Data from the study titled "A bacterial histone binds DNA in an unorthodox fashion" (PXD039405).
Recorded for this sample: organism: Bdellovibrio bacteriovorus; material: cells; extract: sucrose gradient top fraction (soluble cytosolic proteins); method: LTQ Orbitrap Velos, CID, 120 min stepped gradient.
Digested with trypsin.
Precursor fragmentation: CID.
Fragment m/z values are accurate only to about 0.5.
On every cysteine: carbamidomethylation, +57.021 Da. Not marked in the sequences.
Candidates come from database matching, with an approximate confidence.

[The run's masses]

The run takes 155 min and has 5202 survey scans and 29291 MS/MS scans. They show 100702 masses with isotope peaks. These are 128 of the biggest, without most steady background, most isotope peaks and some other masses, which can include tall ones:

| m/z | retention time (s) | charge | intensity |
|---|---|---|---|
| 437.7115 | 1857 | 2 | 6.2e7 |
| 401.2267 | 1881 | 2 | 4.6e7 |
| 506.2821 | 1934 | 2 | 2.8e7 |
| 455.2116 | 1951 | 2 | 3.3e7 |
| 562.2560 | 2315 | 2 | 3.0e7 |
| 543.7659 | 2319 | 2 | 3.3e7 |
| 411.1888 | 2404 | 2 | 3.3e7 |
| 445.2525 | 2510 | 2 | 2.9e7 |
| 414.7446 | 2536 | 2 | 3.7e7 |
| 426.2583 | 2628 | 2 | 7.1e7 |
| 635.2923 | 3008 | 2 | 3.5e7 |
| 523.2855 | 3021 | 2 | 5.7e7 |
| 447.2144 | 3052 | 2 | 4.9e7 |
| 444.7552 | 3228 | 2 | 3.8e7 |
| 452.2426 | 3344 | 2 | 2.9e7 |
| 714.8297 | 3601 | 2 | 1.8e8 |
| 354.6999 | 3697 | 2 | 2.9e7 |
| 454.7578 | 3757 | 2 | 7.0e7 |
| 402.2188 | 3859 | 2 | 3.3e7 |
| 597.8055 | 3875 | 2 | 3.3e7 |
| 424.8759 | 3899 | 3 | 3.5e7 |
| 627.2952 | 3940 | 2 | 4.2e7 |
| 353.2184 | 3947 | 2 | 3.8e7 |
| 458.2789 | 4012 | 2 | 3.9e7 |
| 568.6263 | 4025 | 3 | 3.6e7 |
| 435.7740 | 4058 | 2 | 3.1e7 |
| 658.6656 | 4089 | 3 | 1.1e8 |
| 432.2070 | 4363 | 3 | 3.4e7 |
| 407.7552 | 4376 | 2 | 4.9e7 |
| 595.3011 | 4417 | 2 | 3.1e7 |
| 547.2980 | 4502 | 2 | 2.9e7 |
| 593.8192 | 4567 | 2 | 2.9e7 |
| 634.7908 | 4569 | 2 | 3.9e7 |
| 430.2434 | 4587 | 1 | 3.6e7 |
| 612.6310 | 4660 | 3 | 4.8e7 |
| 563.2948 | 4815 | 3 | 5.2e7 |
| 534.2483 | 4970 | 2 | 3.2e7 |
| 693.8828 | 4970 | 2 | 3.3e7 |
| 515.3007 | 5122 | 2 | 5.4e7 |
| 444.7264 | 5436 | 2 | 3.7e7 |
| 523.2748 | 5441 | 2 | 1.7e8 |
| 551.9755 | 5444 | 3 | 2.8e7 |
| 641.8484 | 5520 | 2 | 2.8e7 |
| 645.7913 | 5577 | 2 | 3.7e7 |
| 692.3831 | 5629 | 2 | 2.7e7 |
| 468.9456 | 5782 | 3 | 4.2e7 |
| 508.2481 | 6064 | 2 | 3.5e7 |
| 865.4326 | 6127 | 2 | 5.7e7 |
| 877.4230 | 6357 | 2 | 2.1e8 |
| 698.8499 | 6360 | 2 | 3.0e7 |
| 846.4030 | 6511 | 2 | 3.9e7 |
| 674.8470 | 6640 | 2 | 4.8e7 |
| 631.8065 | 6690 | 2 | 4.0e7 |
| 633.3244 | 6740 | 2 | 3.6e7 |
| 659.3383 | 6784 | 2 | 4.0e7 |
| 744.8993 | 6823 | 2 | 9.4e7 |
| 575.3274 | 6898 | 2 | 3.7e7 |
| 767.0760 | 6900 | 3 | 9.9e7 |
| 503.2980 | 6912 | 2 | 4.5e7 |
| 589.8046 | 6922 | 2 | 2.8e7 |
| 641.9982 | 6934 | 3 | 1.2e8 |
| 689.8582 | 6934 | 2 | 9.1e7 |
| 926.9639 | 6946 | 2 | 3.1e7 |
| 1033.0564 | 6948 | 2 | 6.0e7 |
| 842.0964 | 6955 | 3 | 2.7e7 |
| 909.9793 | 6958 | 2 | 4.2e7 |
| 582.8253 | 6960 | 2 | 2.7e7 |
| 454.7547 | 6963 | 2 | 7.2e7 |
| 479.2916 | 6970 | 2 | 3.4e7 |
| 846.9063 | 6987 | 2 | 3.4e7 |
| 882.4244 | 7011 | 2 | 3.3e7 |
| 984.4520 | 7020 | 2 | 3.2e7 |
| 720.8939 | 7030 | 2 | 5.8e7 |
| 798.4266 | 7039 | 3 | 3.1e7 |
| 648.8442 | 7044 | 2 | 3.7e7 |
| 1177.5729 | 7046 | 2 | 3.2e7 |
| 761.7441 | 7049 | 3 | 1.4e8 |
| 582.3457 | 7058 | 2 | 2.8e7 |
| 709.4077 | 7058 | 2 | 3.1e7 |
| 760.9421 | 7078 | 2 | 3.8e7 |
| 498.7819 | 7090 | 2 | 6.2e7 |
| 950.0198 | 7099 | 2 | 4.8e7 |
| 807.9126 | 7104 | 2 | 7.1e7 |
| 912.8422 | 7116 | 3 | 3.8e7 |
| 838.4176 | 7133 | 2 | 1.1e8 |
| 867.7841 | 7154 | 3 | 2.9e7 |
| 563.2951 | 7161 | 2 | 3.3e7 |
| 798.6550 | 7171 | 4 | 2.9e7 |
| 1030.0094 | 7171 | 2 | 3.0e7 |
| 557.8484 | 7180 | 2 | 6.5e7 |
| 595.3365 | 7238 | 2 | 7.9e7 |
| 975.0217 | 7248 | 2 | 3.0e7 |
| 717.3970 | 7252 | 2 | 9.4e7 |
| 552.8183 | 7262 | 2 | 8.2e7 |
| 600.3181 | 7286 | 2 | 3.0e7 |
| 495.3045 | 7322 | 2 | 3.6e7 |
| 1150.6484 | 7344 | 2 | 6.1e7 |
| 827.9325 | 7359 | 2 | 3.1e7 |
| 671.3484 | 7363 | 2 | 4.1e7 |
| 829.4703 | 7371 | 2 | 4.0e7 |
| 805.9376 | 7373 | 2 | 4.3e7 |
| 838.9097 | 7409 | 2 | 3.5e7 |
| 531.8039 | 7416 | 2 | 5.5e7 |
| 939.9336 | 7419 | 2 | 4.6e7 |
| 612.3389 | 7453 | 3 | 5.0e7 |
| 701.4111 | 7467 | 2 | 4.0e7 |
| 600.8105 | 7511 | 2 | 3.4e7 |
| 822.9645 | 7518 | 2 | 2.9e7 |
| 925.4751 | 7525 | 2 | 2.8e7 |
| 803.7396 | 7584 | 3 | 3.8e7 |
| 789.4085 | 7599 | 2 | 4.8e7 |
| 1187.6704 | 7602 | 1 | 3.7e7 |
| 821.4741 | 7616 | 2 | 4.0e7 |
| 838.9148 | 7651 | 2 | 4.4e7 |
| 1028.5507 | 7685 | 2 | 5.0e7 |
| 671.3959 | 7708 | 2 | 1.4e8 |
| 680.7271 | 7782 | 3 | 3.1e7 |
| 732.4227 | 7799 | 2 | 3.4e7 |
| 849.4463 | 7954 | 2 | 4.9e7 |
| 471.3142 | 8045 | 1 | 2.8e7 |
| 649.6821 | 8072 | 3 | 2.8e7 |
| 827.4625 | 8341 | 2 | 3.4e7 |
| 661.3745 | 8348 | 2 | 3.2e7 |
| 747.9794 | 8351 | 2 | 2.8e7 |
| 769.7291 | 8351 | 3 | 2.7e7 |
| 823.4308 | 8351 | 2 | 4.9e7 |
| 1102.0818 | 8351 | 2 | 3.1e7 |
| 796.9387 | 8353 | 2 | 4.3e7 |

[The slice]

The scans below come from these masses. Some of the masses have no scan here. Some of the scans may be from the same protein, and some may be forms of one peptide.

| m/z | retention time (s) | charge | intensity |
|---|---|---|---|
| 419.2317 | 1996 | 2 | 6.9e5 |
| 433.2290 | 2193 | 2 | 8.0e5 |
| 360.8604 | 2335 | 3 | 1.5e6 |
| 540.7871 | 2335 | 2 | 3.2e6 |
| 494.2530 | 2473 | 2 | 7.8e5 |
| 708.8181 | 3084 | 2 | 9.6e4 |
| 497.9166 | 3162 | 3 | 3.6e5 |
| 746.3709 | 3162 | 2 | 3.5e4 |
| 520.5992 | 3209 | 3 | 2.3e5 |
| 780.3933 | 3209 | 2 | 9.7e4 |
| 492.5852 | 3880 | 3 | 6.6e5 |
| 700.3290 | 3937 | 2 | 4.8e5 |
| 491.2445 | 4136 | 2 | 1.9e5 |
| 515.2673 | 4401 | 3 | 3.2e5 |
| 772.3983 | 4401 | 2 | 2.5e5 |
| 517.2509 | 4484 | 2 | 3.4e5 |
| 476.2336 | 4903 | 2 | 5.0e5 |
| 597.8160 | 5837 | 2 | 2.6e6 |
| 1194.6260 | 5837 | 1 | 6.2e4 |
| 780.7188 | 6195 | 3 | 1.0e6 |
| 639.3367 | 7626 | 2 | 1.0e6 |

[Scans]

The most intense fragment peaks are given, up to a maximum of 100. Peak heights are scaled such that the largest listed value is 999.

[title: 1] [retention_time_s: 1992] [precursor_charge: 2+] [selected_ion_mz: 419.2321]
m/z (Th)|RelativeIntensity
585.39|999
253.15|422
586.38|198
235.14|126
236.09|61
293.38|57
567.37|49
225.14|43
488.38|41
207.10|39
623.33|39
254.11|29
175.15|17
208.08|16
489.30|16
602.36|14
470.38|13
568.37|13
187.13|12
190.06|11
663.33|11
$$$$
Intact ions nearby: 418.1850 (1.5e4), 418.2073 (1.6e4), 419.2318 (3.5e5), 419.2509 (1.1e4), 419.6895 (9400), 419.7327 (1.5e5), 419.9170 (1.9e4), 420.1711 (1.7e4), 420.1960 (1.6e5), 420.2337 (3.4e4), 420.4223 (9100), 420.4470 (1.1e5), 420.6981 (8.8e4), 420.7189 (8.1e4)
Best hit: DHPTLVR
Probability: 0.98
Not ruled out: none found
Source protein: 3,4-dihydroxy-2-butanone 4-phosphate synthase (ribA, Q6MIV8)
Assigned peaks: 175.15 y1, 225.14 a2, 235.14 b2-H2O, 253.15 b2, 293.38 y5 2+, 470.38 y4-H2O, 488.38 y4, 489.30 y4 M+1, 567.37 y5-H2O, 585.39 y5, 586.38 y5 M+1, 663.33 b6

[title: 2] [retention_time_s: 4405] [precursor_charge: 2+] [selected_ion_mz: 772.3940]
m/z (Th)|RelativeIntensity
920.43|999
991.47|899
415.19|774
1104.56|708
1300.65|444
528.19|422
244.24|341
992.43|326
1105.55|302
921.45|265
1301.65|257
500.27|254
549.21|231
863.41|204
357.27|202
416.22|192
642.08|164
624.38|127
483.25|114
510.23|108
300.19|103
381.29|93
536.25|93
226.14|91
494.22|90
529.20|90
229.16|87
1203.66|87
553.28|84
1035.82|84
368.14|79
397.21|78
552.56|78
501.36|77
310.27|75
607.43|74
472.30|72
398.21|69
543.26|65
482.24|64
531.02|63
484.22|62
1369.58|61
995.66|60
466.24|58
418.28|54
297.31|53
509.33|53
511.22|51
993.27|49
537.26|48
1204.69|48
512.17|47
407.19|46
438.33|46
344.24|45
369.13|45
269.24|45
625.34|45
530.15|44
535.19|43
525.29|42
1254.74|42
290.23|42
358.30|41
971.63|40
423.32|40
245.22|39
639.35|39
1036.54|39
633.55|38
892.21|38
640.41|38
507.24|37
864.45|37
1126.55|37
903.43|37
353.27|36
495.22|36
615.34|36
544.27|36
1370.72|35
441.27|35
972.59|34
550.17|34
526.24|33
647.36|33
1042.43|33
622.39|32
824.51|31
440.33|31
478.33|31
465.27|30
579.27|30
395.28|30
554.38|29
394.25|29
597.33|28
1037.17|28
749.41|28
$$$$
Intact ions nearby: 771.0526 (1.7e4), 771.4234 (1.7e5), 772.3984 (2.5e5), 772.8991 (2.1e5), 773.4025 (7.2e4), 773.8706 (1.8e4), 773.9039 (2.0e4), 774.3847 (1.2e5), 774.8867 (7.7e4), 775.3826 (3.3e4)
Best hit: DKPVLAGNSIMQDR
Probability: 0.90
Not ruled out: none found
Source protein: Oligoribonuclease (Bd1346, Q6MNB4)
Assigned peaks: 226.14 b2-H2O, 244.24 b2, 290.23 y2, 418.28 y3, 440.33 b4, 525.29 a5, 536.25 b5-NH3, 549.21 y4, 550.17 y4 M+1, 553.28 b5, 554.38 b5 M+1, 607.43 b6-NH3, 624.38 b6, 625.34 b6 M+1, 642.08 y12-H2O 2+, 749.41 y6, 863.41 y7, 903.43 y8-NH3, 920.43 y8, 921.45 y8 M+1, 991.47 y9, 992.43 y9 M+1, 995.66 b10, 1104.56 y10, 1105.55 y10 M+1, 1126.55 b11, 1203.66 y11, 1204.69 y11 M+1, 1254.74 b12, 1300.65 y12, 1301.65 y12 M+1

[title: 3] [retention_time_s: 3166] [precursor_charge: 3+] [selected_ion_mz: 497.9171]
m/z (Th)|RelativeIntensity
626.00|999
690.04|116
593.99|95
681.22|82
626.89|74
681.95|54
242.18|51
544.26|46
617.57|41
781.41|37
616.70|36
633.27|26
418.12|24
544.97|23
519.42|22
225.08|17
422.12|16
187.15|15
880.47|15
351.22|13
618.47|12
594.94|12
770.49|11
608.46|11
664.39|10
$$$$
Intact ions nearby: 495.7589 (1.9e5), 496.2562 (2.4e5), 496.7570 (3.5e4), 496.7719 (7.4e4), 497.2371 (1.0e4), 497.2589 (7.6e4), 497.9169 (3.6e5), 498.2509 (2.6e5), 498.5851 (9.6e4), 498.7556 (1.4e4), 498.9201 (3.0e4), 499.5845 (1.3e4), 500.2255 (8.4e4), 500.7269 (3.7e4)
Best hit: IQYM(ox)GIHNTSVGR
Probability: 0.99
Not ruled out: none found
Source protein: Thioredoxin peroxidase (Bd3525, Q6MHL7)
Assigned peaks: 242.18 b2, 418.12 y4, 519.42 y5, 544.26 y10 2+, 626.00 y11 2+, 633.27 y6, 681.22 y12-H2O 2+ or y12-NH3 2+, 690.04 y12 2+, 770.49 y7

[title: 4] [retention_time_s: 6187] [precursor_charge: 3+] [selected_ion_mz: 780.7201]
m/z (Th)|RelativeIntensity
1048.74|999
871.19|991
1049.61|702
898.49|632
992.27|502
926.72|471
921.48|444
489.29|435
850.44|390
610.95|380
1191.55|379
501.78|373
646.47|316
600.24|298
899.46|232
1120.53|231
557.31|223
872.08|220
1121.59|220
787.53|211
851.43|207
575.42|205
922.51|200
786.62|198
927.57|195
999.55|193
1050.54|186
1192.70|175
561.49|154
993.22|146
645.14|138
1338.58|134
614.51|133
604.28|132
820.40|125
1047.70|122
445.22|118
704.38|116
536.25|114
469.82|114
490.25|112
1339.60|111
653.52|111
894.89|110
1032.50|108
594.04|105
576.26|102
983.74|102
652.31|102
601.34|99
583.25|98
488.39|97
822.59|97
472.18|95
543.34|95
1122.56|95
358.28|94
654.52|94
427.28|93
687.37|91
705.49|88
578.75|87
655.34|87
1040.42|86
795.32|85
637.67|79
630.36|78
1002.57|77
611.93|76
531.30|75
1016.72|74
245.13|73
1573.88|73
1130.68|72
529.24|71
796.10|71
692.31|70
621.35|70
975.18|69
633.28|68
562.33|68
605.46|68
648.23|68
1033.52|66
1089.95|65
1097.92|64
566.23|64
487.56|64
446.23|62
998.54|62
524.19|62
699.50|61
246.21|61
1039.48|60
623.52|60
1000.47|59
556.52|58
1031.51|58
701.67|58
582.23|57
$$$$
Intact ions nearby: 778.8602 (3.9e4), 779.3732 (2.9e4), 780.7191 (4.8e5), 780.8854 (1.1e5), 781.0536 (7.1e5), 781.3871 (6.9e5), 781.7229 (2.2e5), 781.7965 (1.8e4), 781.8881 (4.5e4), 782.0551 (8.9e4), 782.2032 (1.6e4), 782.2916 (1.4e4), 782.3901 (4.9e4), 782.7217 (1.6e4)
Best hit: PM(ox)INQPAPHFAAQAVFDGGEVK
Probability: 0.99
Not ruled out: none found
Source protein: Thioredoxin peroxidase (Bd3525, Q6MHL7)
Assigned peaks: 245.13 b2, 358.28 b3, 472.18 b4, 489.29 y5, 490.25 y5 M+1, 501.78 b9 2+, 575.42 b10 2+, 582.23 b5-H2O, 583.25 b5-NH3, 600.24 b5, 601.34 b5 M+1, 604.28 y6, 605.46 y6 M+1, 610.95 b11 2+, 646.47 b12 2+, 786.62 b15-H2O 2+ or y15 2+, 795.32 b15 2+, 822.59 y16 2+, 850.44 y8, 851.43 y8 M+1, 871.19 y17 2+, 921.48 y9, 922.51 y9 M+1, 926.72 b17 2+, 992.27 y19 2+, 1002.57 b9, 1031.51 y10-H2O, 1032.50 y10-NH3, 1033.52 y10-NH3 M+1, 1048.74 y20 2+, 1120.53 y11, 1191.55 y12, 1192.70 y12 M+1, 1338.58 y13, 1339.60 y13 M+1

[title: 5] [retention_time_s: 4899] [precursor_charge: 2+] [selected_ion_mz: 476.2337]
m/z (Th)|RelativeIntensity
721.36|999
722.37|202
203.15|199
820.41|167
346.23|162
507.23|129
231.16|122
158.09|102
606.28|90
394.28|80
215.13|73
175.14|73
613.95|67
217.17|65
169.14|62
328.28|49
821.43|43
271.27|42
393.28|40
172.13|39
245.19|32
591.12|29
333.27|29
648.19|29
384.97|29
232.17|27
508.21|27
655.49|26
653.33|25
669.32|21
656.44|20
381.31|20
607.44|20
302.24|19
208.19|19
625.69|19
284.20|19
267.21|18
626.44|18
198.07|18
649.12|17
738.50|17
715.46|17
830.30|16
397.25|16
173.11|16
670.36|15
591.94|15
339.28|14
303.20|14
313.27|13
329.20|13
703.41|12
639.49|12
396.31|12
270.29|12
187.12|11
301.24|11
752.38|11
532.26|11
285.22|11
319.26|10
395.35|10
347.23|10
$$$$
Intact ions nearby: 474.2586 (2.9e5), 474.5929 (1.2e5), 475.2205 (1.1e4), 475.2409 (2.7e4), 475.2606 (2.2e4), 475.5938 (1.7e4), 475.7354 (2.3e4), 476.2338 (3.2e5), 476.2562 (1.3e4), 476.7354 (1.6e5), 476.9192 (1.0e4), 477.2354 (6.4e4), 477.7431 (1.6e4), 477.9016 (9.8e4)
Best hit: MVDVSSWK
Probability: 0.99
Not ruled out: none found
Source protein: Oligoribonuclease (Bd1346, Q6MNB4)
Assigned peaks: 203.15 a2, 231.16 b2, 328.28 b3-H2O, 333.27 y2, 346.23 b3, 507.23 y4, 508.21 y4 M+1, 606.28 y5, 607.44 y5 M+1, 721.36 y6, 722.37 y6 M+1, 820.41 y7, 821.43 y7 M+1

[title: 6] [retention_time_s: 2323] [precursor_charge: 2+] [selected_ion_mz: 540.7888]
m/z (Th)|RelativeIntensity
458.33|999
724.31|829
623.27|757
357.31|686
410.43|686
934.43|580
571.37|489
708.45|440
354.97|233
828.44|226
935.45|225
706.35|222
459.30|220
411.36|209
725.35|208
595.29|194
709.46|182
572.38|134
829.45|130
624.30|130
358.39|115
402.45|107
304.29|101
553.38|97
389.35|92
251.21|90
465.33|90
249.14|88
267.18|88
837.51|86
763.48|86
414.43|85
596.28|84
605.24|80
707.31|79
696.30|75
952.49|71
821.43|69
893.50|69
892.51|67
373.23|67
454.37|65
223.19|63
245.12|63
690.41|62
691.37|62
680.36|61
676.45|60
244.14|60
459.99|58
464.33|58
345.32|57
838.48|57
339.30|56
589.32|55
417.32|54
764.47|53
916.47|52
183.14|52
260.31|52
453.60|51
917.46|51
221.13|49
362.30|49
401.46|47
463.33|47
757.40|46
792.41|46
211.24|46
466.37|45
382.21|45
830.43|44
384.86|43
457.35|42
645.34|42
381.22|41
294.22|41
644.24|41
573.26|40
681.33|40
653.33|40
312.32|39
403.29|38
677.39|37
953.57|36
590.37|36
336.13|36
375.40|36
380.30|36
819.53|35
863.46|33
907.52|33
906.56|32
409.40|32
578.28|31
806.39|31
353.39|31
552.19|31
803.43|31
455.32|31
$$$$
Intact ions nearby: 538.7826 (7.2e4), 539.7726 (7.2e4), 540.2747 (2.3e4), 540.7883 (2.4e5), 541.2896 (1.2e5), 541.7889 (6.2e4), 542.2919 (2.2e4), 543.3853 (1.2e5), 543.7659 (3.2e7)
Best hit: AGDEHITPIK
Probability: 0.99
Not ruled out: none found
Source protein: Thioredoxin peroxidase (Bd3525, Q6MHL7)
Assigned peaks: 244.14 b3, 260.31 y2, 354.97 y6 2+, 357.31 y3, 358.39 y3 M+1, 410.43 y7-H2O 2+, 458.33 y4, 459.30 y4 M+1, 553.38 y5-H2O, 571.37 y5, 572.38 y5 M+1, 595.29 a6, 605.24 b6-H2O, 623.27 b6, 624.30 b6 M+1, 690.41 y6-H2O, 706.35 b7-H2O, 707.31 b7-H2O M+1, 708.45 y6, 709.46 y6 M+1, 724.31 b7, 725.35 b7 M+1, 803.43 b8-H2O, 819.53 y7-H2O, 821.43 b8, 837.51 y7, 838.48 y7 M+1, 916.47 b9-H2O, 934.43 b9, 952.49 y8, 953.57 y8 M+1

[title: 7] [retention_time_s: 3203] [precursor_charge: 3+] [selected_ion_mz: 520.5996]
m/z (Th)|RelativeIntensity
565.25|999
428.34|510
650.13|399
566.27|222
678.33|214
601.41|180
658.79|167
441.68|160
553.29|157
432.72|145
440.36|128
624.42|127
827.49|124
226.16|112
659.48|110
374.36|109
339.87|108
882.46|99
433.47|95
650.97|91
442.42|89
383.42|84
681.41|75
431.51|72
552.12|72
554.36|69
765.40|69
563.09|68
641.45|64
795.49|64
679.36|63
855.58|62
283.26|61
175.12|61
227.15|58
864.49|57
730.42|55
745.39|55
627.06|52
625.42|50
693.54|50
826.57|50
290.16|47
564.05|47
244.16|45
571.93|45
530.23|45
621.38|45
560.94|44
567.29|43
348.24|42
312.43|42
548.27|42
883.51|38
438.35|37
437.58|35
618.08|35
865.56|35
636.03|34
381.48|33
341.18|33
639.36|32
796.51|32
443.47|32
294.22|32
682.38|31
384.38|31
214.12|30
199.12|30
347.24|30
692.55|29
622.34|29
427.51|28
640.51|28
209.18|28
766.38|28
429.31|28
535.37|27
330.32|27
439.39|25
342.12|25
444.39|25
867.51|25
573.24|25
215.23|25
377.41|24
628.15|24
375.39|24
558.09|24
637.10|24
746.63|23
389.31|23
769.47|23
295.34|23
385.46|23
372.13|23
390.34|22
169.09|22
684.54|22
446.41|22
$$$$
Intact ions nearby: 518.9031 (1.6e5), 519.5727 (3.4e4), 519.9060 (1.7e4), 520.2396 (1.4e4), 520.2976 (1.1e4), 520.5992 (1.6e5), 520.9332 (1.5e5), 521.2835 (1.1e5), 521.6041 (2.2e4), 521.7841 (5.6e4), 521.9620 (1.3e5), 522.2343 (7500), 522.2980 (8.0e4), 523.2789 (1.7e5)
Against scan 2, this peptide measures about 16.00 Da heavier. Shared peaks include that scan's b2, b5, b6 and y2. Moved by the same mass: that scan's y4 to 565.25, y6 to 765.40.
Best hit: DKPVLAGNSIM(ox)QDR
Probability: 0.99
Not ruled out: none found
Source protein: Oligoribonuclease (Bd1346, Q6MNB4)
Assigned peaks: 175.12 y1, 226.16 b2-H2O, 244.16 b2, 290.16 y2, 339.87 y5 2+, 383.42 y6 2+, 432.72 b9-H2O 2+, 440.36 y7 2+ or b4, 441.68 b9 2+, 535.37 b5-H2O, 553.29 b5, 554.36 b5 M+1, 565.25 y4, 566.27 y4 M+1, 601.41 y11-H2O 2+, 624.42 b6, 625.42 b6 M+1, 650.13 y12-H2O 2+, 658.79 y12 2+, 678.33 y5, 679.36 y5 M+1, 681.41 b7, 682.38 b7 M+1, 765.40 y6, 766.38 y6 M+1, 795.49 b8, 796.51 b8 M+1, 882.46 b9, 883.51 b9 M+1

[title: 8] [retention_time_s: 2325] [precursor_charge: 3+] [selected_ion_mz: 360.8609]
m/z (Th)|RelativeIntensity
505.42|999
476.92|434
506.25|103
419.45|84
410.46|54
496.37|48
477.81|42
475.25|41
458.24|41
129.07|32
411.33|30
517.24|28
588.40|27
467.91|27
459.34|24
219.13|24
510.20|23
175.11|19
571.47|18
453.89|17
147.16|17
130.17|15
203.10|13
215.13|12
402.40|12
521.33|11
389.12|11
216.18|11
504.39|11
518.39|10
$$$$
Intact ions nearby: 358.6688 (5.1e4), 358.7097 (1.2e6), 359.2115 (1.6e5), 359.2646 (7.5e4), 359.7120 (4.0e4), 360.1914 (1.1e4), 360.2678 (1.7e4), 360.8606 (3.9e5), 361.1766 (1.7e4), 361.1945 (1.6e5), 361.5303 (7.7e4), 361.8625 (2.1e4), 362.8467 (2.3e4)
Best hit: AGDEHITPIK
Probability: 0.99
Not ruled out: none found
Source protein: Thioredoxin peroxidase (Bd3525, Q6MHL7)
Assigned peaks: 419.45 y7 2+, 458.24 y4, 476.92 y8 2+, 496.37 y9-H2O 2+, 505.42 y9 2+, 510.20 b5

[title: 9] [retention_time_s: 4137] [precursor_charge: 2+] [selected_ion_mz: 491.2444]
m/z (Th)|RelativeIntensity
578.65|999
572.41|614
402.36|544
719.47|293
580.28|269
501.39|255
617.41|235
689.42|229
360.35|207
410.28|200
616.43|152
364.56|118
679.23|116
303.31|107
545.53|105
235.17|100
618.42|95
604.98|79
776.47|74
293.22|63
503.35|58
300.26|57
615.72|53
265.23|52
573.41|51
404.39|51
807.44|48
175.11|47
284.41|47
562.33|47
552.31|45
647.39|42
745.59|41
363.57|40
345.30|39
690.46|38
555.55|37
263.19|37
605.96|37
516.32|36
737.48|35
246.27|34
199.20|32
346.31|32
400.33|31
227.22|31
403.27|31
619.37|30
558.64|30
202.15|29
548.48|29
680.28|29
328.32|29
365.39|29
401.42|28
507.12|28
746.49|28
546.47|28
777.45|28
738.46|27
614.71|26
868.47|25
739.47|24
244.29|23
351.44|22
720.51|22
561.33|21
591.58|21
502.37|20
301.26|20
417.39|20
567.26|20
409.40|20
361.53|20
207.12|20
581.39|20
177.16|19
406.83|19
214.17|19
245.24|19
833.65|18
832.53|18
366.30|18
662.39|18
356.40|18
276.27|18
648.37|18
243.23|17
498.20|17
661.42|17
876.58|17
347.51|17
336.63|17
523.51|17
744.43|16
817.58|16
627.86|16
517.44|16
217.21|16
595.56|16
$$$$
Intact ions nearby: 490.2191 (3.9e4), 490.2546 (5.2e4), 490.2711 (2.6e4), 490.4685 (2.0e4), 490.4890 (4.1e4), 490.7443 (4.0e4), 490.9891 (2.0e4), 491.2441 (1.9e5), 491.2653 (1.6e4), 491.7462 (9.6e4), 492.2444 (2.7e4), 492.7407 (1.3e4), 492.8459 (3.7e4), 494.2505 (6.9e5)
Best hit: DFM(ox)AVVQR
Probability: 0.99
Not ruled out: none found
Source protein: 3,4-dihydroxy-2-butanone 4-phosphate synthase (ribA, Q6MIV8)
Assigned peaks: 175.11 y1, 235.17 a2, 263.19 b2, 303.31 y2, 360.35 y6 2+, 402.36 y3, 403.27 y3 M+1, 410.28 b3, 501.39 y4, 502.37 y4 M+1, 562.33 b5-H2O, 572.41 y5, 573.41 y5 M+1, 580.28 b5, 581.39 b5 M+1, 719.47 y6, 720.51 y6 M+1, 807.44 b7

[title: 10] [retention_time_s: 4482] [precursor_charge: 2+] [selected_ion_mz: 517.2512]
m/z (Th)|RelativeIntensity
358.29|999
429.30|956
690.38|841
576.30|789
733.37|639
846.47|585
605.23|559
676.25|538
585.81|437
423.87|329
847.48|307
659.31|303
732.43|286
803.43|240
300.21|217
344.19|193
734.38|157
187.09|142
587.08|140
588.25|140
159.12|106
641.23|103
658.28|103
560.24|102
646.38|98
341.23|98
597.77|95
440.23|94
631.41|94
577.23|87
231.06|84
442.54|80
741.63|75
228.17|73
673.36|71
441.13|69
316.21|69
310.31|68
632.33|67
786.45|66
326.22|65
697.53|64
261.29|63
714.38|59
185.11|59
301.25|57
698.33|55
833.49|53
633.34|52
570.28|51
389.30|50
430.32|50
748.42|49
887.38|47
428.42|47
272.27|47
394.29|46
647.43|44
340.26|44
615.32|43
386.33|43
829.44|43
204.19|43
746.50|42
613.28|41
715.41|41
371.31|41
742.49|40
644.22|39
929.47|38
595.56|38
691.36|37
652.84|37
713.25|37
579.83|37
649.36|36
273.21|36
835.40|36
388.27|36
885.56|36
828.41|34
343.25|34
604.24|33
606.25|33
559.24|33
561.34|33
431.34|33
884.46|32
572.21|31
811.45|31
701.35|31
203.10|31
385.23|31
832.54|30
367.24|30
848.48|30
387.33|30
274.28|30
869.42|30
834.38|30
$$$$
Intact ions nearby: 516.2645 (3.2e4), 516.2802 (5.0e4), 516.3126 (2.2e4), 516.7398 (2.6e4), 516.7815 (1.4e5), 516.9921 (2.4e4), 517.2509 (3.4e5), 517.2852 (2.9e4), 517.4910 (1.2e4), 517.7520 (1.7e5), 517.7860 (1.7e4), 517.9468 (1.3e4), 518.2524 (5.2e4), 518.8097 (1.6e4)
Best hit: DDLNFAPNK
Probability: 0.99
Not ruled out: none found
Source protein: 3,4-dihydroxy-2-butanone 4-phosphate synthase (ribA, Q6MIV8)
Assigned peaks: 203.10 a2, 231.06 b2, 261.29 y2, 316.21 a3, 326.22 b3-H2O, 341.23 y3-NH3, 344.19 b3, 358.29 y3, 429.30 y4, 430.32 y4 M+1, 440.23 b4-H2O, 576.30 y5, 577.23 y5 M+1, 588.25 b5-NH3, 605.23 b5, 606.25 b5 M+1, 658.28 b6-H2O, 659.31 b6-NH3, 673.36 y6-NH3, 676.25 b6, 690.38 y6, 691.36 y6 M+1, 786.45 y7-NH3, 803.43 y7, 869.42 b8-H2O, 887.38 b8

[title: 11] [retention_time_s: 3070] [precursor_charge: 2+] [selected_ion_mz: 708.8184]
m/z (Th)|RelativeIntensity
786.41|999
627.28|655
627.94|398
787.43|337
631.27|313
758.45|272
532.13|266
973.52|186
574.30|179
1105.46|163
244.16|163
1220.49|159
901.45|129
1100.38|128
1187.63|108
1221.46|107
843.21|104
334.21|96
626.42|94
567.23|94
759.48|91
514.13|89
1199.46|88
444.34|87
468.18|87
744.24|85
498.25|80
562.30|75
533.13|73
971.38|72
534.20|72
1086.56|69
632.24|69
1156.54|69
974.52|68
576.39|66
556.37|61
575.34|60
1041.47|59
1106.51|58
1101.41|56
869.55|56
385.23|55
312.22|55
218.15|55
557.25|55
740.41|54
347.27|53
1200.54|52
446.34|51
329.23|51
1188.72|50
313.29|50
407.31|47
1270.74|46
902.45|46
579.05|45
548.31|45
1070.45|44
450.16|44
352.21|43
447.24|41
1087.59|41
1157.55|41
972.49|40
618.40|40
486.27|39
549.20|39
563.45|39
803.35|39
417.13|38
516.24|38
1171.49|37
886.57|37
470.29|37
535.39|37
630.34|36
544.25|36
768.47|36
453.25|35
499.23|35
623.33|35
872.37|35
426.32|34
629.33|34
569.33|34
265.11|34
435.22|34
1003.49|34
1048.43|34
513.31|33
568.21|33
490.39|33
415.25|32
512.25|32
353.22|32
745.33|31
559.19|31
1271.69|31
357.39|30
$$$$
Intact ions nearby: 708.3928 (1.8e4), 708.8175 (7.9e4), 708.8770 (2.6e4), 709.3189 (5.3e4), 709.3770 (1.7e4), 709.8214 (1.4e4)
Best hit: VPN(deam)GM(ox)DPDQVEAK
Probability: 0.98
Not ruled out: none found
Source protein: Oligoribonuclease (Bd1346, Q6MNB4)
Assigned peaks: 218.15 y2, 312.22 b3, 329.23 y3-H2O, 347.27 y3, 352.21 b4-NH3, 446.34 y4, 498.25 b5-H2O, 516.24 b5, 556.37 y5-H2O, 574.30 y5, 575.34 y5 M+1, 631.27 b6, 632.24 b6 M+1, 786.41 y7, 787.43 y7 M+1, 843.21 b8, 901.45 y8, 902.45 y8 M+1, 971.38 b9, 972.49 b9 M+1, 1048.43 y9, 1070.45 b10, 1105.46 y10, 1106.51 y10 M+1, 1171.49 a11, 1199.46 b11, 1200.54 b11 M+1, 1220.49 y11, 1221.46 y11 M+1

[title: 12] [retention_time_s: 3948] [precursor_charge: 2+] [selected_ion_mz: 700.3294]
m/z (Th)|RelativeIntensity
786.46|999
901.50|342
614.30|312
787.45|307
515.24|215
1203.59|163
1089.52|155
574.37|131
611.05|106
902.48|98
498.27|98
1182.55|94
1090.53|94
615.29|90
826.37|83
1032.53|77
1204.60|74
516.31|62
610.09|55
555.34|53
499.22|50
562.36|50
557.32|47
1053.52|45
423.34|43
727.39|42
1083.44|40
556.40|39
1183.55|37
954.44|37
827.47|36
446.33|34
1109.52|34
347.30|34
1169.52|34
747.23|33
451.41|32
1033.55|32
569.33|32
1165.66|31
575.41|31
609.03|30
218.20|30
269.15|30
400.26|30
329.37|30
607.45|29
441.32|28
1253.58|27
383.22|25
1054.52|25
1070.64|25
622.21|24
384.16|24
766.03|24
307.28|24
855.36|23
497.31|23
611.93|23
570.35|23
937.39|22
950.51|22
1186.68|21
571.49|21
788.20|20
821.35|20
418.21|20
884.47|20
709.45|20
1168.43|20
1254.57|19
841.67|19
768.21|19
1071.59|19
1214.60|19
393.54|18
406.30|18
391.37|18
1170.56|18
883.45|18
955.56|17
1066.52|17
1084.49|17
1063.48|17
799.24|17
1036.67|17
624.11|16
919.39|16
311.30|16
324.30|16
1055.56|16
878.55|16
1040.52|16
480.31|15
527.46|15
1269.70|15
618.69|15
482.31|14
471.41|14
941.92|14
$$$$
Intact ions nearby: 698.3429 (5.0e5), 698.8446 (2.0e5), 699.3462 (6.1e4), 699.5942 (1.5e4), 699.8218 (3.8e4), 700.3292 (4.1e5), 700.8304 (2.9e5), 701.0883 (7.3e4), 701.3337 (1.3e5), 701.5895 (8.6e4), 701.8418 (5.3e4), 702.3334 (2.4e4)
Compared with scan 11, the neutral mass is about 16.98 Da lighter. Recurring here: that scan's y2, y3, y4, y5, y7 and y8. Shifted by that mass: scan 11's b6 to 614.30, b8 to 826.37, b9 to 954.44, b10 to 1053.52, b11 to 1182.55.
Best hit: VPNGMDPDQVEAK
Probability: 0.99
Not ruled out: none found
Source protein: Oligoribonuclease (Bd1346, Q6MNB4)
Assigned peaks: 218.20 y2, 347.30 y3, 446.33 y4, 451.41 y8 2+, 557.32 y5-NH3, 574.37 y5, 575.41 y5 M+1, 614.30 b6, 615.29 b6 M+1, 786.46 y7, 787.45 y7 M+1, 826.37 b8, 827.47 b8 M+1, 884.47 y8-NH3, 901.50 y8, 902.48 y8 M+1, 937.39 b9-NH3, 954.44 b9, 955.56 b9 M+1, 1032.53 y9, 1033.55 y9 M+1, 1053.52 b10, 1054.52 b10 M+1, 1089.52 y10, 1090.53 y10 M+1, 1182.55 b11, 1183.55 b11 M+1, 1203.59 y11, 1204.60 y11 M+1, 1253.58 b12, 1254.57 b12 M+1

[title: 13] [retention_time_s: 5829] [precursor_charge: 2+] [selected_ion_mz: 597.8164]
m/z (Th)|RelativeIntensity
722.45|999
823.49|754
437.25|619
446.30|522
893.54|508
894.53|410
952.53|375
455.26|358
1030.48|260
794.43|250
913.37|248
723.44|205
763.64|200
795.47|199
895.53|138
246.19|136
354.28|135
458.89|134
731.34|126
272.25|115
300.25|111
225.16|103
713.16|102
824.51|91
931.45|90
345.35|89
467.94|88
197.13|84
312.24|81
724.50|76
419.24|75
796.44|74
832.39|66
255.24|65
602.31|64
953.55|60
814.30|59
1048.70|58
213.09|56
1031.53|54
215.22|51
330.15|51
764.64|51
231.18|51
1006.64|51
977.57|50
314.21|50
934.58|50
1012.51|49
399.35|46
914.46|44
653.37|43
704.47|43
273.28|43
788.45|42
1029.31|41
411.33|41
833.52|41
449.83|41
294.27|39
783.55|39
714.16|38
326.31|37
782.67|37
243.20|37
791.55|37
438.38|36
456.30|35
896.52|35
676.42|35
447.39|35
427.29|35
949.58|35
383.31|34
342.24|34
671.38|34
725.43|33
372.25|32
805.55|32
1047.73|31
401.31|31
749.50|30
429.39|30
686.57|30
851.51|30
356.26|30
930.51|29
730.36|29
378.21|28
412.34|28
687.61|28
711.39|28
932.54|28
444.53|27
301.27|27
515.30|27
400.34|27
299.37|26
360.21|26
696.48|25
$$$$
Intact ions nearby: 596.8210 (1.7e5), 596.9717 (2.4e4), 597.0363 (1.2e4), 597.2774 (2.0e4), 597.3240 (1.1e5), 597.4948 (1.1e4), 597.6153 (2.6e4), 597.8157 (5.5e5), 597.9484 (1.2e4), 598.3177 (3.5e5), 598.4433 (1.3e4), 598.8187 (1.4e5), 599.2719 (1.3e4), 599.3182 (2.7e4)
Best hit: ELETFETVVK
Probability: 0.95
Not ruled out: none found
Source protein: Oligoribonuclease (Bd1346, Q6MNB4)
Assigned peaks: 215.22 a2, 225.16 b2-H2O, 243.20 b2, 246.19 y2, 345.35 y3, 354.28 b3-H2O, 372.25 b3, 446.30 y4, 447.39 y4 M+1, 455.26 b4-H2O, 456.30 b4-H2O M+1, 467.94 y8-H2O 2+, 602.31 b5-H2O, 704.47 y6-H2O, 722.45 y6, 723.44 y6 M+1, 731.34 b6-H2O, 805.55 y7-H2O, 823.49 y7, 824.51 y7 M+1, 832.39 b7-H2O, 833.52 b7-H2O M+1, 931.45 b8-H2O, 932.54 b8-H2O M+1, 934.58 y8-H2O, 952.53 y8, 953.55 y8 M+1, 1030.48 b9-H2O, 1031.53 b9-H2O M+1

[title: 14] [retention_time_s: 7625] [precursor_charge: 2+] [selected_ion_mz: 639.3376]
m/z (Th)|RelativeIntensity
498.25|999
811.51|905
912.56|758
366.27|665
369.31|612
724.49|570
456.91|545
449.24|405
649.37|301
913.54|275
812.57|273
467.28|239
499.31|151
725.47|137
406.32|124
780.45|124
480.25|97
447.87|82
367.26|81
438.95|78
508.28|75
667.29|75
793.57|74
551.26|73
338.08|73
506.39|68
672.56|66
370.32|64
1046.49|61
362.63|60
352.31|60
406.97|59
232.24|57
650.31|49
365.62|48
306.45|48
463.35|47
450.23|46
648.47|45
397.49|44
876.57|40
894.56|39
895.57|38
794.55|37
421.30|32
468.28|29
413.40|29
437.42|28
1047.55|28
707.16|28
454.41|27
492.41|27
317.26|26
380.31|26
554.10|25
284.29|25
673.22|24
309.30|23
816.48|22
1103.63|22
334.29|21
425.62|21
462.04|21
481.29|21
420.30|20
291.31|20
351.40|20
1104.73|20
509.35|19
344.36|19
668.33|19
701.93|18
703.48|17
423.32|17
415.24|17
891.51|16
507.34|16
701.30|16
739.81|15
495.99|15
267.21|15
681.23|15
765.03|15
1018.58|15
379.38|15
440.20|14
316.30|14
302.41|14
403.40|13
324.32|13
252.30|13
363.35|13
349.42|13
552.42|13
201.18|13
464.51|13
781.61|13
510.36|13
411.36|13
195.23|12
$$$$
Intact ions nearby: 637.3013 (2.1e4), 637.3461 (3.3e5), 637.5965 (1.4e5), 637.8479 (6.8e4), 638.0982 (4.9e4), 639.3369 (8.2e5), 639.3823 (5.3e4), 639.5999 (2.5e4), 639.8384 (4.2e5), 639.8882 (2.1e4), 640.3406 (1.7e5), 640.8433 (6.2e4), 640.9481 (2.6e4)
Best hit: unknown

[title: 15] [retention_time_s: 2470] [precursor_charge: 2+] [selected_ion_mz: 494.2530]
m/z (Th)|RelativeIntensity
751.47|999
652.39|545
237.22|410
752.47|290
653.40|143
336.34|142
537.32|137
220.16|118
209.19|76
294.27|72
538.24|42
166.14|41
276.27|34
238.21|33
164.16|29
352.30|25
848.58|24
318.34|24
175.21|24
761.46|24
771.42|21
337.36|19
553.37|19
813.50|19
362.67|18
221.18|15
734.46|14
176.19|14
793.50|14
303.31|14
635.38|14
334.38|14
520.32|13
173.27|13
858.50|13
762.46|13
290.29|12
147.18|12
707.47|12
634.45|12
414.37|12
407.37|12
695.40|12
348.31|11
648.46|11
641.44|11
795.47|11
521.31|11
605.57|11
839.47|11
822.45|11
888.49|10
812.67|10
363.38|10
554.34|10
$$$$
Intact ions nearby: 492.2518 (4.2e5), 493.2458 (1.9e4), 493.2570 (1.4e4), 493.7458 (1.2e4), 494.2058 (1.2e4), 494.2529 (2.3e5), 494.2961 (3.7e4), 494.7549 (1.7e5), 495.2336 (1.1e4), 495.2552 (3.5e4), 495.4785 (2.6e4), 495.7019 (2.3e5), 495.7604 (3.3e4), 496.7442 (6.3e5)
Best hit: VHVDNFTR
Probability: 0.99
Not ruled out: none found
Source protein: 3,4-dihydroxy-2-butanone 4-phosphate synthase (ribA, Q6MIV8)
Assigned peaks: 175.21 y1, 209.19 a2, 220.16 b2-NH3, 237.22 b2, 276.27 y2, 318.34 b3-H2O, 336.34 b3, 537.32 y4, 538.24 y4 M+1, 652.39 y5, 653.40 y5 M+1, 751.47 y6, 752.47 y6 M+1

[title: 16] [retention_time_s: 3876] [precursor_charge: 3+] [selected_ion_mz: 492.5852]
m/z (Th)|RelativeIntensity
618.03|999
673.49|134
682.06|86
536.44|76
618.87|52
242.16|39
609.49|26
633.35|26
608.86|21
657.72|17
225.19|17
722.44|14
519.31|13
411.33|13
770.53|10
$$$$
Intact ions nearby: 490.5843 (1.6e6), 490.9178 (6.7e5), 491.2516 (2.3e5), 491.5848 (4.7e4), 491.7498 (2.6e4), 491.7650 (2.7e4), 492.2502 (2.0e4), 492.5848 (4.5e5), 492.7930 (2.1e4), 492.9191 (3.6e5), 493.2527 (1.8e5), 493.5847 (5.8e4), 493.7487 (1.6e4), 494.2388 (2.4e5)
Against scan 3, this peptide measures about 16.00 Da lighter. Recurring here: scan 3's b2, y5 and y6. Moved by the same mass, divided by the ion's charge: that scan's y11 2+ to 618.03, y12 2+ to 682.06.
Best hit: IQYMGIHNTSVGR
Probability: 0.99
Not ruled out: none found
Source protein: Thioredoxin peroxidase (Bd3525, Q6MHL7)
Assigned peaks: 242.16 b2, 519.31 y5, 608.86 y11-H2O 2+, 618.03 y11 2+, 633.35 y6, 682.06 y12 2+

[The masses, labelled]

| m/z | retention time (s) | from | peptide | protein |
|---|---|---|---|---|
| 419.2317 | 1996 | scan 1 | DHPTLVR | ribA |
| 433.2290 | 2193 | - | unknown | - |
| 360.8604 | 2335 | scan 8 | AGDEHITPIK | Thioredoxin peroxidase (Q6MHL7) |
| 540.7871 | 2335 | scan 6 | AGDEHITPIK | Thioredoxin peroxidase (Q6MHL7) |
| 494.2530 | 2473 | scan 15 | VHVDNFTR | ribA |
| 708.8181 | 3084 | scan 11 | VPN(deam)GM(ox)DPDQVEAK | Oligoribonuclease (Q6MNB4) |
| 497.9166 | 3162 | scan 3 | IQYM(ox)GIHNTSVGR | Thioredoxin peroxidase (Q6MHL7) |
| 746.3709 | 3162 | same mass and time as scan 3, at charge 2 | IQYM(ox)GIHNTSVGR | Thioredoxin peroxidase (Q6MHL7) |
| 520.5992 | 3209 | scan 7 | DKPVLAGNSIM(ox)QDR | Oligoribonuclease (Q6MNB4) |
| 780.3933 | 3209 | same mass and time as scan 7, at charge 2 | DKPVLAGNSIM(ox)QDR | Oligoribonuclease (Q6MNB4) |
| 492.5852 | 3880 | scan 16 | IQYMGIHNTSVGR | Thioredoxin peroxidase (Q6MHL7) |
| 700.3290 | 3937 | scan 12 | VPNGMDPDQVEAK | Oligoribonuclease (Q6MNB4) |
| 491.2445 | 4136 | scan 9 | DFM(ox)AVVQR | ribA |
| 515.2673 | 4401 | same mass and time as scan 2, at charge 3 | DKPVLAGNSIMQDR | Oligoribonuclease (Q6MNB4) |
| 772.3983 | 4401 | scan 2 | DKPVLAGNSIMQDR | Oligoribonuclease (Q6MNB4) |
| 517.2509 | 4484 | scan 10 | DDLNFAPNK | ribA |
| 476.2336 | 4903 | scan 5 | MVDVSSWK | Oligoribonuclease (Q6MNB4) |
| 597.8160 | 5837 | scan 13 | ELETFETVVK | Oligoribonuclease (Q6MNB4) |
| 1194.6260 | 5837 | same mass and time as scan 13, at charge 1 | ELETFETVVK | Oligoribonuclease (Q6MNB4) |
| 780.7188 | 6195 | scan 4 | PM(ox)INQPAPHFAAQAVFDGGEVK | Thioredoxin peroxidase (Q6MHL7) |
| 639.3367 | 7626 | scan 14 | unknown | - |

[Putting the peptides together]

- Scans 1, 9, 10 and 15: 4 peptides of 3,4-dihydroxy-2-butanone 4-phosphate synthase (ribA, Q6MIV8). These scans cover residues 76-84 and 249-271 of its 376 residues.
- Scans 2, 5, 7, 11, 12 and 13: 4 peptides of Oligoribonuclease (Bd1346, Q6MNB4). These scans cover residues 35-44, 70-82, 96-109 and 127-134 of its 175 residues.
- Scans 3, 4, 6, 8 and 16: 3 peptides of Thioredoxin peroxidase (Bd3525, Q6MHL7). These scans cover residues 2-23, 130-142 and 166-175 of its 175 residues.